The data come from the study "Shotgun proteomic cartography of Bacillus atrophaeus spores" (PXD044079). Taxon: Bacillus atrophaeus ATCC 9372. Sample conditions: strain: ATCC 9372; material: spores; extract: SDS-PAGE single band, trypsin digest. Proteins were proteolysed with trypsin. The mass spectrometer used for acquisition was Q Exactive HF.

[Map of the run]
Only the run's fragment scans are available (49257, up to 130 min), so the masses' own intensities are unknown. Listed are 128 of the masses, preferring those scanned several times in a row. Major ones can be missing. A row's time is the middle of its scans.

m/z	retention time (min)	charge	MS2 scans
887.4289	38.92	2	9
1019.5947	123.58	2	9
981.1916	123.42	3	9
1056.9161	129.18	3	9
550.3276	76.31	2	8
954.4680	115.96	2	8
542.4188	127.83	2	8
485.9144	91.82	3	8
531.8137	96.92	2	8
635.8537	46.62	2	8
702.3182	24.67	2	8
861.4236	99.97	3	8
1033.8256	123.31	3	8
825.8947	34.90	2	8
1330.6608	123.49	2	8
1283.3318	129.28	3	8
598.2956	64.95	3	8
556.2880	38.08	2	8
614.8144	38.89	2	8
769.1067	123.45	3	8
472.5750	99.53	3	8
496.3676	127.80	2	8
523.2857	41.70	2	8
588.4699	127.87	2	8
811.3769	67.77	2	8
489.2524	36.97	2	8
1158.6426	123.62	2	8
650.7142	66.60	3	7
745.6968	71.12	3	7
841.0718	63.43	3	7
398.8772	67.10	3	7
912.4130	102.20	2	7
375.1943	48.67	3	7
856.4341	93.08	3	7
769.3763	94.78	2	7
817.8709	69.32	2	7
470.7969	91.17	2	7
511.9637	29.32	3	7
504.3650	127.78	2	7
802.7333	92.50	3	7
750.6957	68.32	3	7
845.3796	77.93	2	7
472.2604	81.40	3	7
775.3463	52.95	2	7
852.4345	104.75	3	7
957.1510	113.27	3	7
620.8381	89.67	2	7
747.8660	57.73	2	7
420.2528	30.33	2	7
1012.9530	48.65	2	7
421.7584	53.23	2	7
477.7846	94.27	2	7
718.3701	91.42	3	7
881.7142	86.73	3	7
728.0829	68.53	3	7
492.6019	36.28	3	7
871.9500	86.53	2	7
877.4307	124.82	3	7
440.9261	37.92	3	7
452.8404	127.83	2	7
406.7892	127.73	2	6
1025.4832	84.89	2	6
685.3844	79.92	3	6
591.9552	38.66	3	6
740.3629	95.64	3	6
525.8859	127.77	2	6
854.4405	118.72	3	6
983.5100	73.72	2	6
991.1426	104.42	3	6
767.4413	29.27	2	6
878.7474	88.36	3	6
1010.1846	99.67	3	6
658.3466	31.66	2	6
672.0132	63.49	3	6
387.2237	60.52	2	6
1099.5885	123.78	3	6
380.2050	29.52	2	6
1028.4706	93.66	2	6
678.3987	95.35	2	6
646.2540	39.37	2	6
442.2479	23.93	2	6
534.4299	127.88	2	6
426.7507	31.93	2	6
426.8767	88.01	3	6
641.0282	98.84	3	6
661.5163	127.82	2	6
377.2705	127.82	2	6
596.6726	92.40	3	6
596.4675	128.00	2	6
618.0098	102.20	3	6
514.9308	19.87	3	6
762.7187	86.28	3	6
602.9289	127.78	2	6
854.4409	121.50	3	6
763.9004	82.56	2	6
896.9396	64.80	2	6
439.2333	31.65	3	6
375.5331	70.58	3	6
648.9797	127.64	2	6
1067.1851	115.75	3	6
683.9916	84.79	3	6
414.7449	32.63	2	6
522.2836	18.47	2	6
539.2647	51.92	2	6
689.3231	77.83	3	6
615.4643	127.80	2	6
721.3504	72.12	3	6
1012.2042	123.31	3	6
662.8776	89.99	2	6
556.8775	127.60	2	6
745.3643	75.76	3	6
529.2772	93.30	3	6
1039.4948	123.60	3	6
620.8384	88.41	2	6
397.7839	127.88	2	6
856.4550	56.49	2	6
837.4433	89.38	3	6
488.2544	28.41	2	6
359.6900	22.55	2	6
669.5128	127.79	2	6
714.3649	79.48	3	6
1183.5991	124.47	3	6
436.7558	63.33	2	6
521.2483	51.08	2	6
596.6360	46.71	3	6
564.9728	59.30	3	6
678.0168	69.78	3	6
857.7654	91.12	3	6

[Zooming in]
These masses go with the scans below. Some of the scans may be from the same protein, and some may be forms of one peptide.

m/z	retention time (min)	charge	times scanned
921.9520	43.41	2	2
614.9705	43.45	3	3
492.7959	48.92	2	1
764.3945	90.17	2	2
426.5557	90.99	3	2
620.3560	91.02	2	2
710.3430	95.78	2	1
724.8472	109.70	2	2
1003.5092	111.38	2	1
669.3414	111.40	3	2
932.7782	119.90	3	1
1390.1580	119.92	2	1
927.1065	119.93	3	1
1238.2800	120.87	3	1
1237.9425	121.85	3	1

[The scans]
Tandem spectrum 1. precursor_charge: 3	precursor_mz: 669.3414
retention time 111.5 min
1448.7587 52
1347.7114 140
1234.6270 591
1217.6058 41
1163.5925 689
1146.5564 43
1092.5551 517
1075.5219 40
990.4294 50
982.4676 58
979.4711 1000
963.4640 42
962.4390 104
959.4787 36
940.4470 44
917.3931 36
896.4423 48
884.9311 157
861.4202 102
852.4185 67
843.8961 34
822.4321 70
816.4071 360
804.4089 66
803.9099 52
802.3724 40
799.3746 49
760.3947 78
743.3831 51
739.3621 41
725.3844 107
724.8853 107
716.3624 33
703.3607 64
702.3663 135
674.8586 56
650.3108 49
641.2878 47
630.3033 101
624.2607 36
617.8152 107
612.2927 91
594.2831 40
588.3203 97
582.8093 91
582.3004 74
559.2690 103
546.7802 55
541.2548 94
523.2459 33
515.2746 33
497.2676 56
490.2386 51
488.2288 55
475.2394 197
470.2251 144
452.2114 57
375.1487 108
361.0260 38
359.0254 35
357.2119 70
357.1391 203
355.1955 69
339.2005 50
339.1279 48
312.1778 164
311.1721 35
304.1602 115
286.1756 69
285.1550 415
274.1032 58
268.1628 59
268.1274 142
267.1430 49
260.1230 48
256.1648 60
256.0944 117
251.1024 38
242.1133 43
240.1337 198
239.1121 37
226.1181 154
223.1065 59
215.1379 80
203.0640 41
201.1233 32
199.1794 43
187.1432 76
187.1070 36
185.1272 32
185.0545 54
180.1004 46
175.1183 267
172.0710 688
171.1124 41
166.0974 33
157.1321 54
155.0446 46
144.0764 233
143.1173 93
Peak labels: 175.12 y1 +R, 312.18 y2 +H, 475.24 y3 +Y, 588.32 y4 +L, 702.37 y5 +N, 816.41 y6 +N, 979.47 y7 +Y, 490.24 y7++, 1092.56 y8 +I, 546.78 y8++, 1163.59 y9 +A, 582.30 y9++, 1234.63 y10 +A, 617.82 y10++, 1347.71 y11 +L, 1448.76 y12 +T, 724.89 y12++, 760.39 y13++ +A, 803.91 y14++ +S, 172.07 b2 +NG, 285.16 b3 +I, 799.37 y6-NH3, 962.44 y7-NH3, 1075.52 y8-NH3, 1146.56 y9-NH3, 1217.61 y10-NH3, 852.42 y15-H2O++, 155.04 b2-NH3, 267.14 b3-H2O, 268.13 b3-NH3, 641.29 b7-H2O, 896.44 b10-H2O, 144.08 a2, 143.12 internal GI-CO, 157.13 internal LA-CO, 171.11 internal GI, 185.05 internal DS-H2O, 185.13 internal LA, 187.14 internal TL-CO, 203.06 internal DS, 215.14 internal TL, 242.11 internal SAT-H2O, 256.16 internal LAA, 260.12 internal SAT, 268.16 internal ATL-H2O, 274.10 internal DSA, 286.18 internal ATL, 357.21 internal ATLA, 375.15 internal DSAT, 725.38 y12++ isotope, 804.41 y14++ isotope
Putative peptide: NGIDSATLAAIYNNLYHR
How sure: confident

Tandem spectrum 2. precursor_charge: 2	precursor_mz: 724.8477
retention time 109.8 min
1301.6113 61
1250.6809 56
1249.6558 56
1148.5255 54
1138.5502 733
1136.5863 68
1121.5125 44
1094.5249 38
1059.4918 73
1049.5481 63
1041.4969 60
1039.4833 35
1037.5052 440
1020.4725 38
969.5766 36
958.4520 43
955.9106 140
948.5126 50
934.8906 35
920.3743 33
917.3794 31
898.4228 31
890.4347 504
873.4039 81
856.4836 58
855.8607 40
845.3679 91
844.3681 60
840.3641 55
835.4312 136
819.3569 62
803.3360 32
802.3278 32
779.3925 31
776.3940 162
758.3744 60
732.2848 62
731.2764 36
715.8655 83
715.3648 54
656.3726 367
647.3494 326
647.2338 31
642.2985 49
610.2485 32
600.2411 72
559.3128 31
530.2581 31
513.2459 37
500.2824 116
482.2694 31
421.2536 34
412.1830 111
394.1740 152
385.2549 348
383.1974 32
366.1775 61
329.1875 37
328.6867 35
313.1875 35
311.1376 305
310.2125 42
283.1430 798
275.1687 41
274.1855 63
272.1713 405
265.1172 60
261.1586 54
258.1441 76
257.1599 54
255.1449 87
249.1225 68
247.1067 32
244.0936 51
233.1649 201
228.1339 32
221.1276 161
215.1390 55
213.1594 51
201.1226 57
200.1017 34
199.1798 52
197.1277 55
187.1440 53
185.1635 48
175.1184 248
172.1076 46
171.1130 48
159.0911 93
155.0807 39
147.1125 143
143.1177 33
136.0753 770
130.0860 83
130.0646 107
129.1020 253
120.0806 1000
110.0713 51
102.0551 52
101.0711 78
Peak labels: 175.12 y1 +R, 272.17 y2 +P, 385.25 y3 +I, 500.28 y4 +D, 647.35 y5 +F, 776.39 y6 +E, 890.43 y7 +N, 1037.51 y8 +F, 1138.55 y9 +T, 1301.61 y10 +Y, 311.14 b2 +FY, 412.18 b3 +T, 255.14 y2-NH3, 482.27 y4-H2O, 758.37 y6-H2O, 873.40 y7-NH3, 1020.47 y8-NH3, 642.30 y10-H2O++, 394.17 b3-H2O, 283.14 a2, 221.13 internal TF-CO, 244.09 internal NE, 247.11 internal YT-H2O, 249.12 internal TF, 265.12 internal YT, 102.06 imm(E), 120.08 imm(F), 136.08 imm(Y)
Putative peptide: FYTFNEFDIPR
How sure: confident

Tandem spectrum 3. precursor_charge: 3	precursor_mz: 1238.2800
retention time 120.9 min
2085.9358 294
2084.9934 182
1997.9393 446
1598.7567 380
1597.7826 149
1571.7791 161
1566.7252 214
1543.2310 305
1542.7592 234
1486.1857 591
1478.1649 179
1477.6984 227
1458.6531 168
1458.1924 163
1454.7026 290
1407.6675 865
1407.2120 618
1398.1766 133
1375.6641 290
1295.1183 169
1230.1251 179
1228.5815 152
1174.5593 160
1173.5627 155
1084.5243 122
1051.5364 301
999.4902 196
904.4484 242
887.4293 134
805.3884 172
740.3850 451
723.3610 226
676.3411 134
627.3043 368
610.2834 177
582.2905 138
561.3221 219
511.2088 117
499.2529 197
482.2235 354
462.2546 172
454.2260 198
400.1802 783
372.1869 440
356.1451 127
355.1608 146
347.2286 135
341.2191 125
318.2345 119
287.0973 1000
Peak labels: no ion series assigned
Putative peptide: unidentified

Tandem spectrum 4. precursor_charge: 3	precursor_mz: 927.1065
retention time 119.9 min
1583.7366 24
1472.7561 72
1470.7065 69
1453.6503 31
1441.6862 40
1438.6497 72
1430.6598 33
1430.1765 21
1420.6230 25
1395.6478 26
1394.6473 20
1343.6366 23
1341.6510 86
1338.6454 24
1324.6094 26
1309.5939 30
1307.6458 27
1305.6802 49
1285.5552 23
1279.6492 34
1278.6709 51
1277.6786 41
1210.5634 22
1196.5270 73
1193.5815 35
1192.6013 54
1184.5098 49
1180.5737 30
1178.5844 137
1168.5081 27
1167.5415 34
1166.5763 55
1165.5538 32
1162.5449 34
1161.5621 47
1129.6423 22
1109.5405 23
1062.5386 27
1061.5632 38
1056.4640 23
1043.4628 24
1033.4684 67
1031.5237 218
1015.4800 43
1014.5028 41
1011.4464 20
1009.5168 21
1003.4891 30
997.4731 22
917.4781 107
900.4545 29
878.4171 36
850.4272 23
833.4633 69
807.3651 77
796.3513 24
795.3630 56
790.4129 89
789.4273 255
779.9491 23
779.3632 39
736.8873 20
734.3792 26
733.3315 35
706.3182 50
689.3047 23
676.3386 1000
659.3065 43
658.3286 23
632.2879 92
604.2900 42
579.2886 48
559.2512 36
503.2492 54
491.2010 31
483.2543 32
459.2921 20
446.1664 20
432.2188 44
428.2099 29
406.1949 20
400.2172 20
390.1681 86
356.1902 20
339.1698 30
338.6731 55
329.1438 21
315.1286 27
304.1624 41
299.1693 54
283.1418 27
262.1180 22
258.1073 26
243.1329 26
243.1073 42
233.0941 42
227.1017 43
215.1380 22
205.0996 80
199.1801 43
Peak labels: 304.16 y2 +ER, 432.22 y3 +Q, 579.29 y4 +F, 676.34 y5 +P, 338.67 y5++, 789.43 y6 +L, 917.48 y7 +Q, 1031.52 y8 +N, 1178.58 y9 +F, 1341.65 y10 +Y, 1470.71 y11 +E, 299.17 b3 +LGQ, 428.21 b4 +E, 559.25 b5 +M, 706.32 b6 +F, 807.37 b7 +T, 1033.47 b9 +PE, 1196.53 b10 +Y, 1309.59 b11 +I, 1438.65 b12 +E, 658.33 y5-H2O, 659.31 y5-NH3, 900.45 y7-NH3, 1014.50 y8-NH3, 1161.56 y9-NH3, 1324.61 y10-NH3, 1453.65 y11-NH3, 1167.54 y18-H2O++, 689.30 b6-NH3, 1420.62 b12-H2O, 400.22 a4, 215.14 internal IE-CO, 227.10 internal PE, 243.11 internal NQ, 243.13 internal IE, 258.11 internal QE, 262.12 internal FN, 315.13 internal GQE, 356.19 internal NQL, 406.19 internal EYI, 446.17 internal GQEM, 503.25 internal PEYI, 632.29 internal PEYIE
Putative peptide: LGQEMFTPEYIEYFNQLPFQER
How sure: confident

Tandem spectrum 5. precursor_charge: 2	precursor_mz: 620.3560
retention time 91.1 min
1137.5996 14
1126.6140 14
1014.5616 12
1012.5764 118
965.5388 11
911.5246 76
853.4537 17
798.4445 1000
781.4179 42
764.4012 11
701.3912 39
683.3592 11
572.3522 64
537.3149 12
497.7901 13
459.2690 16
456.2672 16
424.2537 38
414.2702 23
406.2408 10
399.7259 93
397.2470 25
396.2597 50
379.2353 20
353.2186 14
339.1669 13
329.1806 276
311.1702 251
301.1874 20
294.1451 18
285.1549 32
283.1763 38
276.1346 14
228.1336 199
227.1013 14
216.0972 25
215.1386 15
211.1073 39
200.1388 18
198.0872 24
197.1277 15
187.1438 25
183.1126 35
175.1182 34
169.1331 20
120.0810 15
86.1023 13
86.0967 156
Peak labels: 175.12 y1 +R, 459.27 y4 +NGL, 572.35 y5 +L, 701.39 y6 +E, 798.44 y7 +P, 399.73 y7++, 911.52 y8 +L, 456.27 y8++, 1012.58 y9 +T, 1126.61 y10 +N, 228.13 b2 +LN, 329.18 b3 +T, 781.42 y7-NH3, 497.79 y9-H2O++, 211.11 b2-NH3, 311.17 b3-H2O, 424.25 b4-H2O, 200.14 a2, 301.19 a3, 187.14 internal TL-CO, 197.13 internal TL-H2O, 198.09 internal NT-H2O, 215.14 internal TL, 216.10 internal NT, 227.10 internal PE, 285.15 internal LNG, 86.10 imm(L/I)
Putative peptide: LNTLPELNGLR
How sure: confident

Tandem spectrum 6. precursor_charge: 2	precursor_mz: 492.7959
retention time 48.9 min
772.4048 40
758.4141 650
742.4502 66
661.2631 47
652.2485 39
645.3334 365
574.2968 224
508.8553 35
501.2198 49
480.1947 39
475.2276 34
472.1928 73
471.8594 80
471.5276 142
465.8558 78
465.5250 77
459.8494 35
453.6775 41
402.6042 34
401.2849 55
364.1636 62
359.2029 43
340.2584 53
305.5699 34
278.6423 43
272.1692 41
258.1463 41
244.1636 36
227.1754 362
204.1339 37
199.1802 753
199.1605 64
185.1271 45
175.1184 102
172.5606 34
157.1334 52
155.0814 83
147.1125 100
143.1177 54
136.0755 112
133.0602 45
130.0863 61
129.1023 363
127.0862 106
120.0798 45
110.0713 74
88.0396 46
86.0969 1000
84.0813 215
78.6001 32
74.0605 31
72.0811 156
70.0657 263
Peak labels: 175.12 y1 +R, 272.17 y2 +P, 359.20 y3 +S, 574.30 y5 +SQ, 645.33 y6 +A, 758.41 y7 +L, 227.18 b2 +LI, 340.26 b3 +L, 278.64 y5-H2O++, 199.18 a2, 157.13 internal LA-CO, 185.13 internal LA, 70.07 imm(P), 86.10 imm(L/I)
Putative peptide: LILASQSPR
How sure: confident

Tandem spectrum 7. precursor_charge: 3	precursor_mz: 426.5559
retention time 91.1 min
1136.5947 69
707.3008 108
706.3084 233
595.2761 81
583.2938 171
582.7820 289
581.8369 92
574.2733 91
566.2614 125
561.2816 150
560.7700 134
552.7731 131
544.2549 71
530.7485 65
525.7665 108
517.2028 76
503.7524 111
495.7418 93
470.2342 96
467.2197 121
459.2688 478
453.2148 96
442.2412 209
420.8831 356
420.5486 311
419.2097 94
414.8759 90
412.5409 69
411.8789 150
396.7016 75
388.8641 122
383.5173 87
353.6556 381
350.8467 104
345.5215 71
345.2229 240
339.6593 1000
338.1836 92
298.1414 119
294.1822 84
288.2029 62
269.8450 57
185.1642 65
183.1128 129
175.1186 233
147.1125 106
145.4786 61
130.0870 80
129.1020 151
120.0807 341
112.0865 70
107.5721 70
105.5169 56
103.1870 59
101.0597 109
Peak labels: 175.12 y1 +R, 288.20 y2 +L, 345.22 y3 +G, 459.27 y4 +N, 525.77 y9++, 350.85 y9+++, 582.78 y10++ +N, 388.86 y10+++, 706.31 b6, 442.24 y4-NH3, 574.27 y10-NH3++, 420.55 p-H2O+++, 420.88 p-NH3+++, 112.09 imm(R-NH3)
Putative peptide: LNTLPELNGLR with a calcium ion in place of two protons (+37.947 Da); the site is not settled
How sure: fairly confident

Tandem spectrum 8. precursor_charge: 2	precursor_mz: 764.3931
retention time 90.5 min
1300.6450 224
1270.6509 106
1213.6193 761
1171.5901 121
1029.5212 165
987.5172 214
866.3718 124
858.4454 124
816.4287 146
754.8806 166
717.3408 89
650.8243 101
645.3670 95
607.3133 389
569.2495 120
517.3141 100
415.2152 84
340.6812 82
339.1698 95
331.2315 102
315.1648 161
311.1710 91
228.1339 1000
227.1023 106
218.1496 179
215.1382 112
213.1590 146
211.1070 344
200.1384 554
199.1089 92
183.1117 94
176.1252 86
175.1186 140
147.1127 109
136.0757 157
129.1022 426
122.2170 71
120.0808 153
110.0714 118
Peak labels: 147.11 y1 +K, 218.15 y2 +A, 331.23 y3 +L, 517.31 y4 +W, 645.37 y5 +Q, 987.52 y8 +ENV, 1213.62 y10 +PE, 607.31 y10++, 1300.65 y11 +S, 650.82 y11++, 228.13 b2 +NL, 315.16 b3 +S, 129.10 y1-H2O, 211.11 b2-NH3, 866.37 b8-NH3, 200.14 a2, 199.11 internal PE-CO, 227.10 internal PE
Putative peptide: NLSPEENVQWLAK
How sure: confident

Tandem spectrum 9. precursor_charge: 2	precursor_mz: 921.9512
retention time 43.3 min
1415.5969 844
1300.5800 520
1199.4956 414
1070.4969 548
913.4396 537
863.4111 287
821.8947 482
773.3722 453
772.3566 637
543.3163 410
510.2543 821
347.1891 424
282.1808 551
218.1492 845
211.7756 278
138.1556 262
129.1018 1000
Peak labels: 218.15 y2 +AK, 347.19 y3 +E, 510.25 y4 +Y, 1070.50 y10, 1300.58 y12 +TE, 1415.60 y13 +D, 772.36 y14++ +K, 821.89 y15++ +V, 543.32 b5, 129.10 y1-H2O, 863.41 y16-H2O++, 282.18 b3-H2O, 913.44 p-NH3++
Putative peptide: VTVKDTESGSETVYEAK
How sure: confident

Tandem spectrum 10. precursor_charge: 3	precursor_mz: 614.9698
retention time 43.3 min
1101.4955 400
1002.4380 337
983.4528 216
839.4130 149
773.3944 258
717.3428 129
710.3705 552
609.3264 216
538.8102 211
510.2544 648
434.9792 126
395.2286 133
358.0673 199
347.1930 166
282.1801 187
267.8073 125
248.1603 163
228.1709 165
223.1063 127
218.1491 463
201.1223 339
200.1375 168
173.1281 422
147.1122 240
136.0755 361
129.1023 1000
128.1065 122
The same neutral mass as scan 9, at another charge and at about the same time. Shared peaks include scan 9's y2, y3 and y4.
Peak labels: 147.11 y1 +K, 218.15 y2 +A, 347.19 y3 +E, 510.25 y4 +Y, 609.33 y5 +V, 710.37 y6 +T, 839.41 y7 +E, 201.12 b2 +VT, 773.39 b7, 129.10 y1-H2O, 200.14 y2-H2O, 282.18 b3-H2O, 173.13 a2, 228.17 internal VK, 136.08 imm(Y)
Putative peptide: VTVKDTESGSETVYEAK
How sure: confident

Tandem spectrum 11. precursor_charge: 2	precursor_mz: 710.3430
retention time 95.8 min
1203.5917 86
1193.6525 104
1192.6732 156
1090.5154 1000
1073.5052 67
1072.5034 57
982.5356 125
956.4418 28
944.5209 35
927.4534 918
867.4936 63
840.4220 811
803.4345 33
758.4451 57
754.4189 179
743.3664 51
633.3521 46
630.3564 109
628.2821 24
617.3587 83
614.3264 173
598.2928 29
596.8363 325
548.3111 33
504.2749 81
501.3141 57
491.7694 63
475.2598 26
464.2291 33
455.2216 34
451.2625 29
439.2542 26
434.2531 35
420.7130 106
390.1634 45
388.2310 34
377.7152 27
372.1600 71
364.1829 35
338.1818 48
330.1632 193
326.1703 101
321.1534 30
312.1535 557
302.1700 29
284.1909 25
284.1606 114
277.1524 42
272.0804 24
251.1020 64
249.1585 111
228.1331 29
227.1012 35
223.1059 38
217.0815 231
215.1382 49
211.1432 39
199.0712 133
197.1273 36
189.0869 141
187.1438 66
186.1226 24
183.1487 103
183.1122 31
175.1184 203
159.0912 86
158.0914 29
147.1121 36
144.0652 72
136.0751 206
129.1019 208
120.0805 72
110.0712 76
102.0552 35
Peak labels: 175.12 y1 +R, 338.18 y2 +Y, 451.26 y3 +L, 614.33 y4 +Y, 743.37 y5 +E, 840.42 y6 +P, 420.71 y6++, 927.45 y7 +S, 464.23 y7++, 1090.52 y8 +Y, 1203.59 y9 +I, 217.08 b2 +DT, 330.16 b3 +I, 158.09 y1-NH3, 321.15 y2-NH3, 455.22 y7-H2O++, 1072.50 y8-H2O, 199.07 b2-H2O, 312.15 b3-H2O, 189.09 a2, 302.17 a3, 187.14 internal TI-CO, 197.13 internal TI-H2O, 215.14 internal TI, 223.11 internal YS-CO, 227.10 internal PE, 249.16 internal IY-CO, 251.10 internal YS, 277.15 internal IY, 364.18 internal IYS, 390.16 internal PEY, 102.06 imm(E), 136.08 imm(Y), 1073.51 y8-H2O isotope
Putative peptide: DTIYSPEYLYR
How sure: confident
Looks chimeric with: AGVPIDIHLTLDR, charge 2, m/z 710.40; its peaks: 228.13 b3, 504.27 y4, 617.36 y5, 754.42 y6, 803.43 b8

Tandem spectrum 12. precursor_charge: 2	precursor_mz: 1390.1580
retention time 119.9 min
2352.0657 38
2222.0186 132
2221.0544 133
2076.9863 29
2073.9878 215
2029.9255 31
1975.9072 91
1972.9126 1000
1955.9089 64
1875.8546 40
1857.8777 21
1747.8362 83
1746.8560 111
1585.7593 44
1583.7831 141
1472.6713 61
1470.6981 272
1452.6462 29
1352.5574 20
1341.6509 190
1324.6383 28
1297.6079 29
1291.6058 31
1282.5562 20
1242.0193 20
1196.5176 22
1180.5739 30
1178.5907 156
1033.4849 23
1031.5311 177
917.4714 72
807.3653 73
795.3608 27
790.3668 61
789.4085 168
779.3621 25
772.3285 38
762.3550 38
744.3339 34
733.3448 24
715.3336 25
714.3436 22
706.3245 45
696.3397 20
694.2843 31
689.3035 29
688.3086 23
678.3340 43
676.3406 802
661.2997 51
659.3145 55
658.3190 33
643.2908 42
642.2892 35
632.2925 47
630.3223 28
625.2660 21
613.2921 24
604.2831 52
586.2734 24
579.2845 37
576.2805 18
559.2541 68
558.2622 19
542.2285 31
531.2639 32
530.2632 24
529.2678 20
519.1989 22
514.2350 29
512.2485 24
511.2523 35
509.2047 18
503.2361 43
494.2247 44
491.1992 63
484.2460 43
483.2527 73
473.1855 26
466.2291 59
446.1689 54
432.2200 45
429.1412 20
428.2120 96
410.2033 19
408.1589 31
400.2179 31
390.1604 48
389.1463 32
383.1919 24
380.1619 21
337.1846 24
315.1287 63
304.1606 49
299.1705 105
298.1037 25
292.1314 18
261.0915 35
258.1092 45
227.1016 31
Same neutral mass as scan 4, in a different charge state and at about the same time. Shared peaks include scan 4's y3, y4, y5, y7, y8, y9, y10 and y11.
Peak labels: 304.16 y2 +ER, 432.22 y3 +Q, 579.28 y4 +F, 676.34 y5 +P, 917.47 y7 +QL, 1031.53 y8 +N, 1178.59 y9 +F, 1341.65 y10 +Y, 1470.70 y11 +E, 1583.78 y12 +I, 1746.86 y13 +Y, 1875.85 y14 +E, 1972.91 y15 +P, 2073.99 y16 +T, 2221.05 y17 +F, 2352.07 y18 +M, 299.17 b3 +LGQ, 428.21 b4 +E, 559.25 b5 +M, 706.32 b6 +F, 807.37 b7 +T, 1196.52 b10 +PEY, 658.32 y5-H2O, 659.31 y5-NH3, 1324.64 y10-NH3, 1857.88 y14-H2O, 1955.91 y15-NH3, 410.20 b4-H2O, 542.23 b5-NH3, 688.31 b6-H2O, 689.30 b6-NH3, 1291.61 b11-H2O, 400.22 a4, 227.10 internal PE, 258.11 internal QE, 261.09 internal EM, 315.13 internal GQE, 380.16 internal MFT, 389.15 internal QEM, 408.16 internal EMF, 446.17 internal GQEM, 509.20 internal EMFT, 632.29 internal PEYIE
Putative peptide: LGQEMFTPEYIEYFNQLPFQER
How sure: confident

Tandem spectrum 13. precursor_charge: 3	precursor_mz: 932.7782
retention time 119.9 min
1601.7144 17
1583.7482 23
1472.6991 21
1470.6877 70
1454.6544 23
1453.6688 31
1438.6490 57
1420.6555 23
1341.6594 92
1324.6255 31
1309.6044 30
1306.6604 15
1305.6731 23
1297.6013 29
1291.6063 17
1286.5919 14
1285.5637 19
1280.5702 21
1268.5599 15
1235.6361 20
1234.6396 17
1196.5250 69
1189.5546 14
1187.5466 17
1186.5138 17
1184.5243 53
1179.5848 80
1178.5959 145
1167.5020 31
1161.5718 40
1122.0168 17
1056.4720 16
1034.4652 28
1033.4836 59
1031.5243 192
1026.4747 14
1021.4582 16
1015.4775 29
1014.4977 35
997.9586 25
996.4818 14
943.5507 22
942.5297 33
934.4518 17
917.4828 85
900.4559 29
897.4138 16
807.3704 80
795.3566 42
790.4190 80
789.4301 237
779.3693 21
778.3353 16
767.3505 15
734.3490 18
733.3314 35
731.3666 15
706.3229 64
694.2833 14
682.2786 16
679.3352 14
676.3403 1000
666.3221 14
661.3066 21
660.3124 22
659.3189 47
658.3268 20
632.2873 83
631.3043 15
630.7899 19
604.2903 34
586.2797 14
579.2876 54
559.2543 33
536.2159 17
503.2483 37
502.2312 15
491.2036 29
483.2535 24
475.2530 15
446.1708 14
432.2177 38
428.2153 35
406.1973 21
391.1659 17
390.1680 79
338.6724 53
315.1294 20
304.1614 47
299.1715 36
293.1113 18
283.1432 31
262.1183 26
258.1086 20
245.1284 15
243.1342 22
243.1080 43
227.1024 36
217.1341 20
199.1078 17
Peak labels: 304.16 y2 +ER, 432.22 y3 +Q, 579.29 y4 +F, 676.34 y5 +P, 338.67 y5++, 789.43 y6 +L, 917.48 y7 +Q, 1031.52 y8 +N, 1178.60 y9 +F, 1341.66 y10 +Y, 1470.69 y11 +E, 299.17 b3 +LGQ, 428.22 b4 +E, 559.25 b5 +M, 706.32 b6 +F, 807.37 b7 +T, 1454.65 b12, 658.33 y5-H2O, 659.32 y5-NH3, 900.46 y7-NH3, 1014.50 y8-NH3, 1161.57 y9-NH3, 1324.63 y10-NH3, 1453.67 y11-NH3, 217.13 internal PF-CO, 243.11 internal NQ, 243.13 internal IE, 245.13 internal PF, 258.11 internal QE, 262.12 internal FN, 293.11 internal EY, 315.13 internal GQE, 406.20 internal EYI, 446.17 internal GQEM, 502.23 internal PFQE, 536.22 internal QEMF
Putative peptide: LGQEMFTP(ox)EYIEYFNQLPFQER via the M+1 peak
How sure: confident

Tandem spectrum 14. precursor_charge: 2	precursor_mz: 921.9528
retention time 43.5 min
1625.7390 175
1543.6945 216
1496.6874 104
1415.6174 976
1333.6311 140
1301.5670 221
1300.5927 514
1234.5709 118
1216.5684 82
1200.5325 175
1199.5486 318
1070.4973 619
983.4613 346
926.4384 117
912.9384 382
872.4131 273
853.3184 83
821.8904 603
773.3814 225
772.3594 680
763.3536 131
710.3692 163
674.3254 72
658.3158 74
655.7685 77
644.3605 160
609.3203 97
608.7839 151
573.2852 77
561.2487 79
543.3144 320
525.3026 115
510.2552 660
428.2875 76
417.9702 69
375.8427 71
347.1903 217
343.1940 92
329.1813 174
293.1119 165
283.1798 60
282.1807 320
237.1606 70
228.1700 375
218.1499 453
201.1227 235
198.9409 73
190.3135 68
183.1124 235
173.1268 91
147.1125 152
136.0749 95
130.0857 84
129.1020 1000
The same precursor as scan 9 and at about the same time. Recurring here: scan 9's y2, y3, y4, y10, y12, y13, y14++ and y15++.
Peak labels: 147.11 y1 +K, 218.15 y2 +A, 347.19 y3 +E, 510.26 y4 +Y, 609.32 y5 +V, 710.37 y6 +T, 926.44 y8 +SE, 983.46 y9 +G, 1070.50 y10 +S, 1199.55 y11 +E, 1300.59 y12 +T, 1415.62 y13 +D, 1543.69 y14 +K, 772.36 y14++, 821.89 y15++ +V, 872.41 y16++ +T, 201.12 b2 +VT, 428.29 b4 +VK, 543.31 b5 +D, 644.36 b6 +T, 1234.57 b12, 1333.63 b13 +V, 1496.69 b14 +Y, 1625.74 b15 +E, 129.10 y1-H2O, 130.09 y1-NH3, 329.18 y3-H2O, 763.35 y14-H2O++, 183.11 b2-H2O, 282.18 b3-H2O, 525.30 b5-H2O, 1216.57 b12-H2O, 608.78 b12-H2O++, 658.32 b13-H2O++, 173.13 a2, 912.94 p-H2O++, 228.17 internal VK, 293.11 internal YE, 343.19 internal VKD, 136.07 imm(Y)
Putative peptide: VTVKDTESGSETVYEAK
How sure: confident

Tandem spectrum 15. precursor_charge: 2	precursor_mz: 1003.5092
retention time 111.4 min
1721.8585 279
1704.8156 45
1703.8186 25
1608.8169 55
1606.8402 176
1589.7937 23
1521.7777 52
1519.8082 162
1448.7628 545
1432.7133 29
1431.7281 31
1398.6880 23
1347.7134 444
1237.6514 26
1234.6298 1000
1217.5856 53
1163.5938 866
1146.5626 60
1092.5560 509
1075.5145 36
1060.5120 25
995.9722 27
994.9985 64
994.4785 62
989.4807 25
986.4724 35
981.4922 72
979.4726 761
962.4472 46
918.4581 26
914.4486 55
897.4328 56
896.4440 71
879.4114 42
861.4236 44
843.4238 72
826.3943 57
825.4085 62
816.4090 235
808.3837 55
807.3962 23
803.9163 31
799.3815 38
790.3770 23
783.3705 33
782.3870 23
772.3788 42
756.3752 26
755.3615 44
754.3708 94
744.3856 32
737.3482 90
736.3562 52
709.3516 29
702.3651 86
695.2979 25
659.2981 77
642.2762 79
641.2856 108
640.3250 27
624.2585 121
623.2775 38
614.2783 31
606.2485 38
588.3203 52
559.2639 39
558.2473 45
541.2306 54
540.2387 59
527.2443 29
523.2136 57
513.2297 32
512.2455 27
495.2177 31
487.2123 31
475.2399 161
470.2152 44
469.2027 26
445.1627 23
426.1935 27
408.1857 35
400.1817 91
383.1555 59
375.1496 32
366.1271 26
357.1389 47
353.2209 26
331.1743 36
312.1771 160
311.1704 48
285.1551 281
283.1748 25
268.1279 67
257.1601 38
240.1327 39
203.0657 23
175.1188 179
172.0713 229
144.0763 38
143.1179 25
The same neutral mass as scan 1, in a different charge state and at about the same time. Recurring here: that scan's y6, y7, y8, y9, y10, y11, y12 and y14++.
Peak labels: 175.12 y1 +R, 312.18 y2 +H, 475.24 y3 +Y, 588.32 y4 +L, 702.37 y5 +N, 816.41 y6 +N, 979.47 y7 +Y, 1092.56 y8 +I, 1163.59 y9 +A, 1234.63 y10 +A, 1347.71 y11 +L, 1448.76 y12 +T, 1519.81 y13 +A, 1606.84 y14 +S, 803.92 y14++, 1721.86 y15 +D, 861.42 y15++, 172.07 b2 +NG, 285.16 b3 +I, 400.18 b4 +D, 487.21 b5 +S, 558.25 b6 +A, 659.30 b7 +T, 772.38 b8 +L, 843.42 b9 +A, 914.45 b10 +A, 799.38 y6-NH3, 962.45 y7-NH3, 1146.56 y9-NH3, 1431.73 y12-NH3, 1589.79 y14-NH3, 1704.82 y15-NH3, 268.13 b3-NH3, 383.16 b4-NH3, 469.20 b5-H2O, 540.24 b6-H2O, 641.29 b7-H2O, 642.28 b7-NH3, 754.37 b8-H2O, 755.36 b8-NH3, 825.41 b9-H2O, 826.39 b9-NH3, 896.44 b10-H2O, 897.43 b10-NH3, 144.08 a2, 257.16 a3, 744.39 a8, 995.00 p-NH3++, 203.07 internal DS, 375.15 internal DSAT
Putative peptide: NGIDSATLAAIYNNLYHR
How sure: confident

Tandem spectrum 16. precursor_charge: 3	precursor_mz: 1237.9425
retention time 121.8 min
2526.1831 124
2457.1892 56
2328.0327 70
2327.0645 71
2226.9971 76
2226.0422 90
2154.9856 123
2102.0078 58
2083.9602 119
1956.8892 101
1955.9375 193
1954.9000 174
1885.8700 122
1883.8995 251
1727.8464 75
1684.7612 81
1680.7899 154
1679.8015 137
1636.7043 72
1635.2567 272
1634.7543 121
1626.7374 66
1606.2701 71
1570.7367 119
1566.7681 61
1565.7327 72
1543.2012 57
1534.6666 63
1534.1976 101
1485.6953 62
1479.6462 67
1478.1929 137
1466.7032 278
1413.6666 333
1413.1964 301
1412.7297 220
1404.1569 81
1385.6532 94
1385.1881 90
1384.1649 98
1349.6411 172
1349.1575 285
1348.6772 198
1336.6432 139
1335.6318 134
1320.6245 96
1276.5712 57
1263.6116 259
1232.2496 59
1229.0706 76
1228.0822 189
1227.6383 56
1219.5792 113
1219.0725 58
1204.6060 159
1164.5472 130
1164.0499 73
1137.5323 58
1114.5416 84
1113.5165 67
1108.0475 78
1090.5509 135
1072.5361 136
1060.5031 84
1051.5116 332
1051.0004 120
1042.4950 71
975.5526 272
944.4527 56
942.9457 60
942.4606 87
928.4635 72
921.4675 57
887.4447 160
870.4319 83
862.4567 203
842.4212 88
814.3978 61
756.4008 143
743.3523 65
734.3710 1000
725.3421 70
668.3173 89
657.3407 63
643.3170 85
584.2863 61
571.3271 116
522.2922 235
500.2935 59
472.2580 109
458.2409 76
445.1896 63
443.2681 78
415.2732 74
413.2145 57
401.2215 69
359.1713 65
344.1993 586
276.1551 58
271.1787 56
Peak labels: no ion series assigned
Putative peptide: unidentified

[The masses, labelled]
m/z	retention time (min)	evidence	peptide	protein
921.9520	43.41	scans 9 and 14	VTVKDTESGSETVYEAK	L-lysine N6-monooxygenase MbtG (A0ABM5LUN7)
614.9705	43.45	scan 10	VTVKDTESGSETVYEAK	L-lysine N6-monooxygenase MbtG (A0ABM5LUN7)
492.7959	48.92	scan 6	LILASQSPR	dTTP/UTP pyrophosphatase (A0ABM5LZD6)
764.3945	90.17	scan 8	NLSPEENVQWLAK	dTTP/UTP pyrophosphatase (A0ABM5LZD6)
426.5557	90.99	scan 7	LNTLPELNGLR with a calcium ion in place of two protons (+37.947 Da) (unlocalised)	L-lysine N6-monooxygenase MbtG (A0ABM5LUN7)
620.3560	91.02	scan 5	LNTLPELNGLR	L-lysine N6-monooxygenase MbtG (A0ABM5LUN7)
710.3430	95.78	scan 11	DTIYSPEYLYR	L-lysine N6-monooxygenase MbtG (A0ABM5LUN7)
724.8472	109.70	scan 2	FYTFNEFDIPR	L-lysine N6-monooxygenase MbtG (A0ABM5LUN7)
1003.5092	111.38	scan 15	NGIDSATLAAIYNNLYHR	L-lysine N6-monooxygenase MbtG (A0ABM5LUN7)
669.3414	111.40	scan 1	NGIDSATLAAIYNNLYHR	L-lysine N6-monooxygenase MbtG (A0ABM5LUN7)
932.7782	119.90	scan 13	LGQEMFTP(ox)EYIEYFNQLPFQER via the M+1 peak	L-lysine N6-monooxygenase MbtG (A0ABM5LUN7)
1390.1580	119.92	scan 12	LGQEMFTPEYIEYFNQLPFQER	L-lysine N6-monooxygenase MbtG (A0ABM5LUN7)
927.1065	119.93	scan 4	LGQEMFTPEYIEYFNQLPFQER	L-lysine N6-monooxygenase MbtG (A0ABM5LUN7)
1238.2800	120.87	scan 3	not assigned	-
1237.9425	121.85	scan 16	not assigned	-

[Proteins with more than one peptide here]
- Scans 1, 2, 4, 5, 7, 9, 10, 11, 12, 13, 14 and 15: 6 peptides of L-lysine N6-monooxygenase MbtG (BATR1942_02540, A0ABM5LUN7). These scans cover residues 83-93, 128-144, 167-177 and 231-281 of its 429 residues.
- Scans 6 and 8: 2 peptides of dTTP/UTP pyrophosphatase (BATR1942_11790, A0ABM5LZD6). These scans cover residues 5-13 and 39-51 of its 189 residues.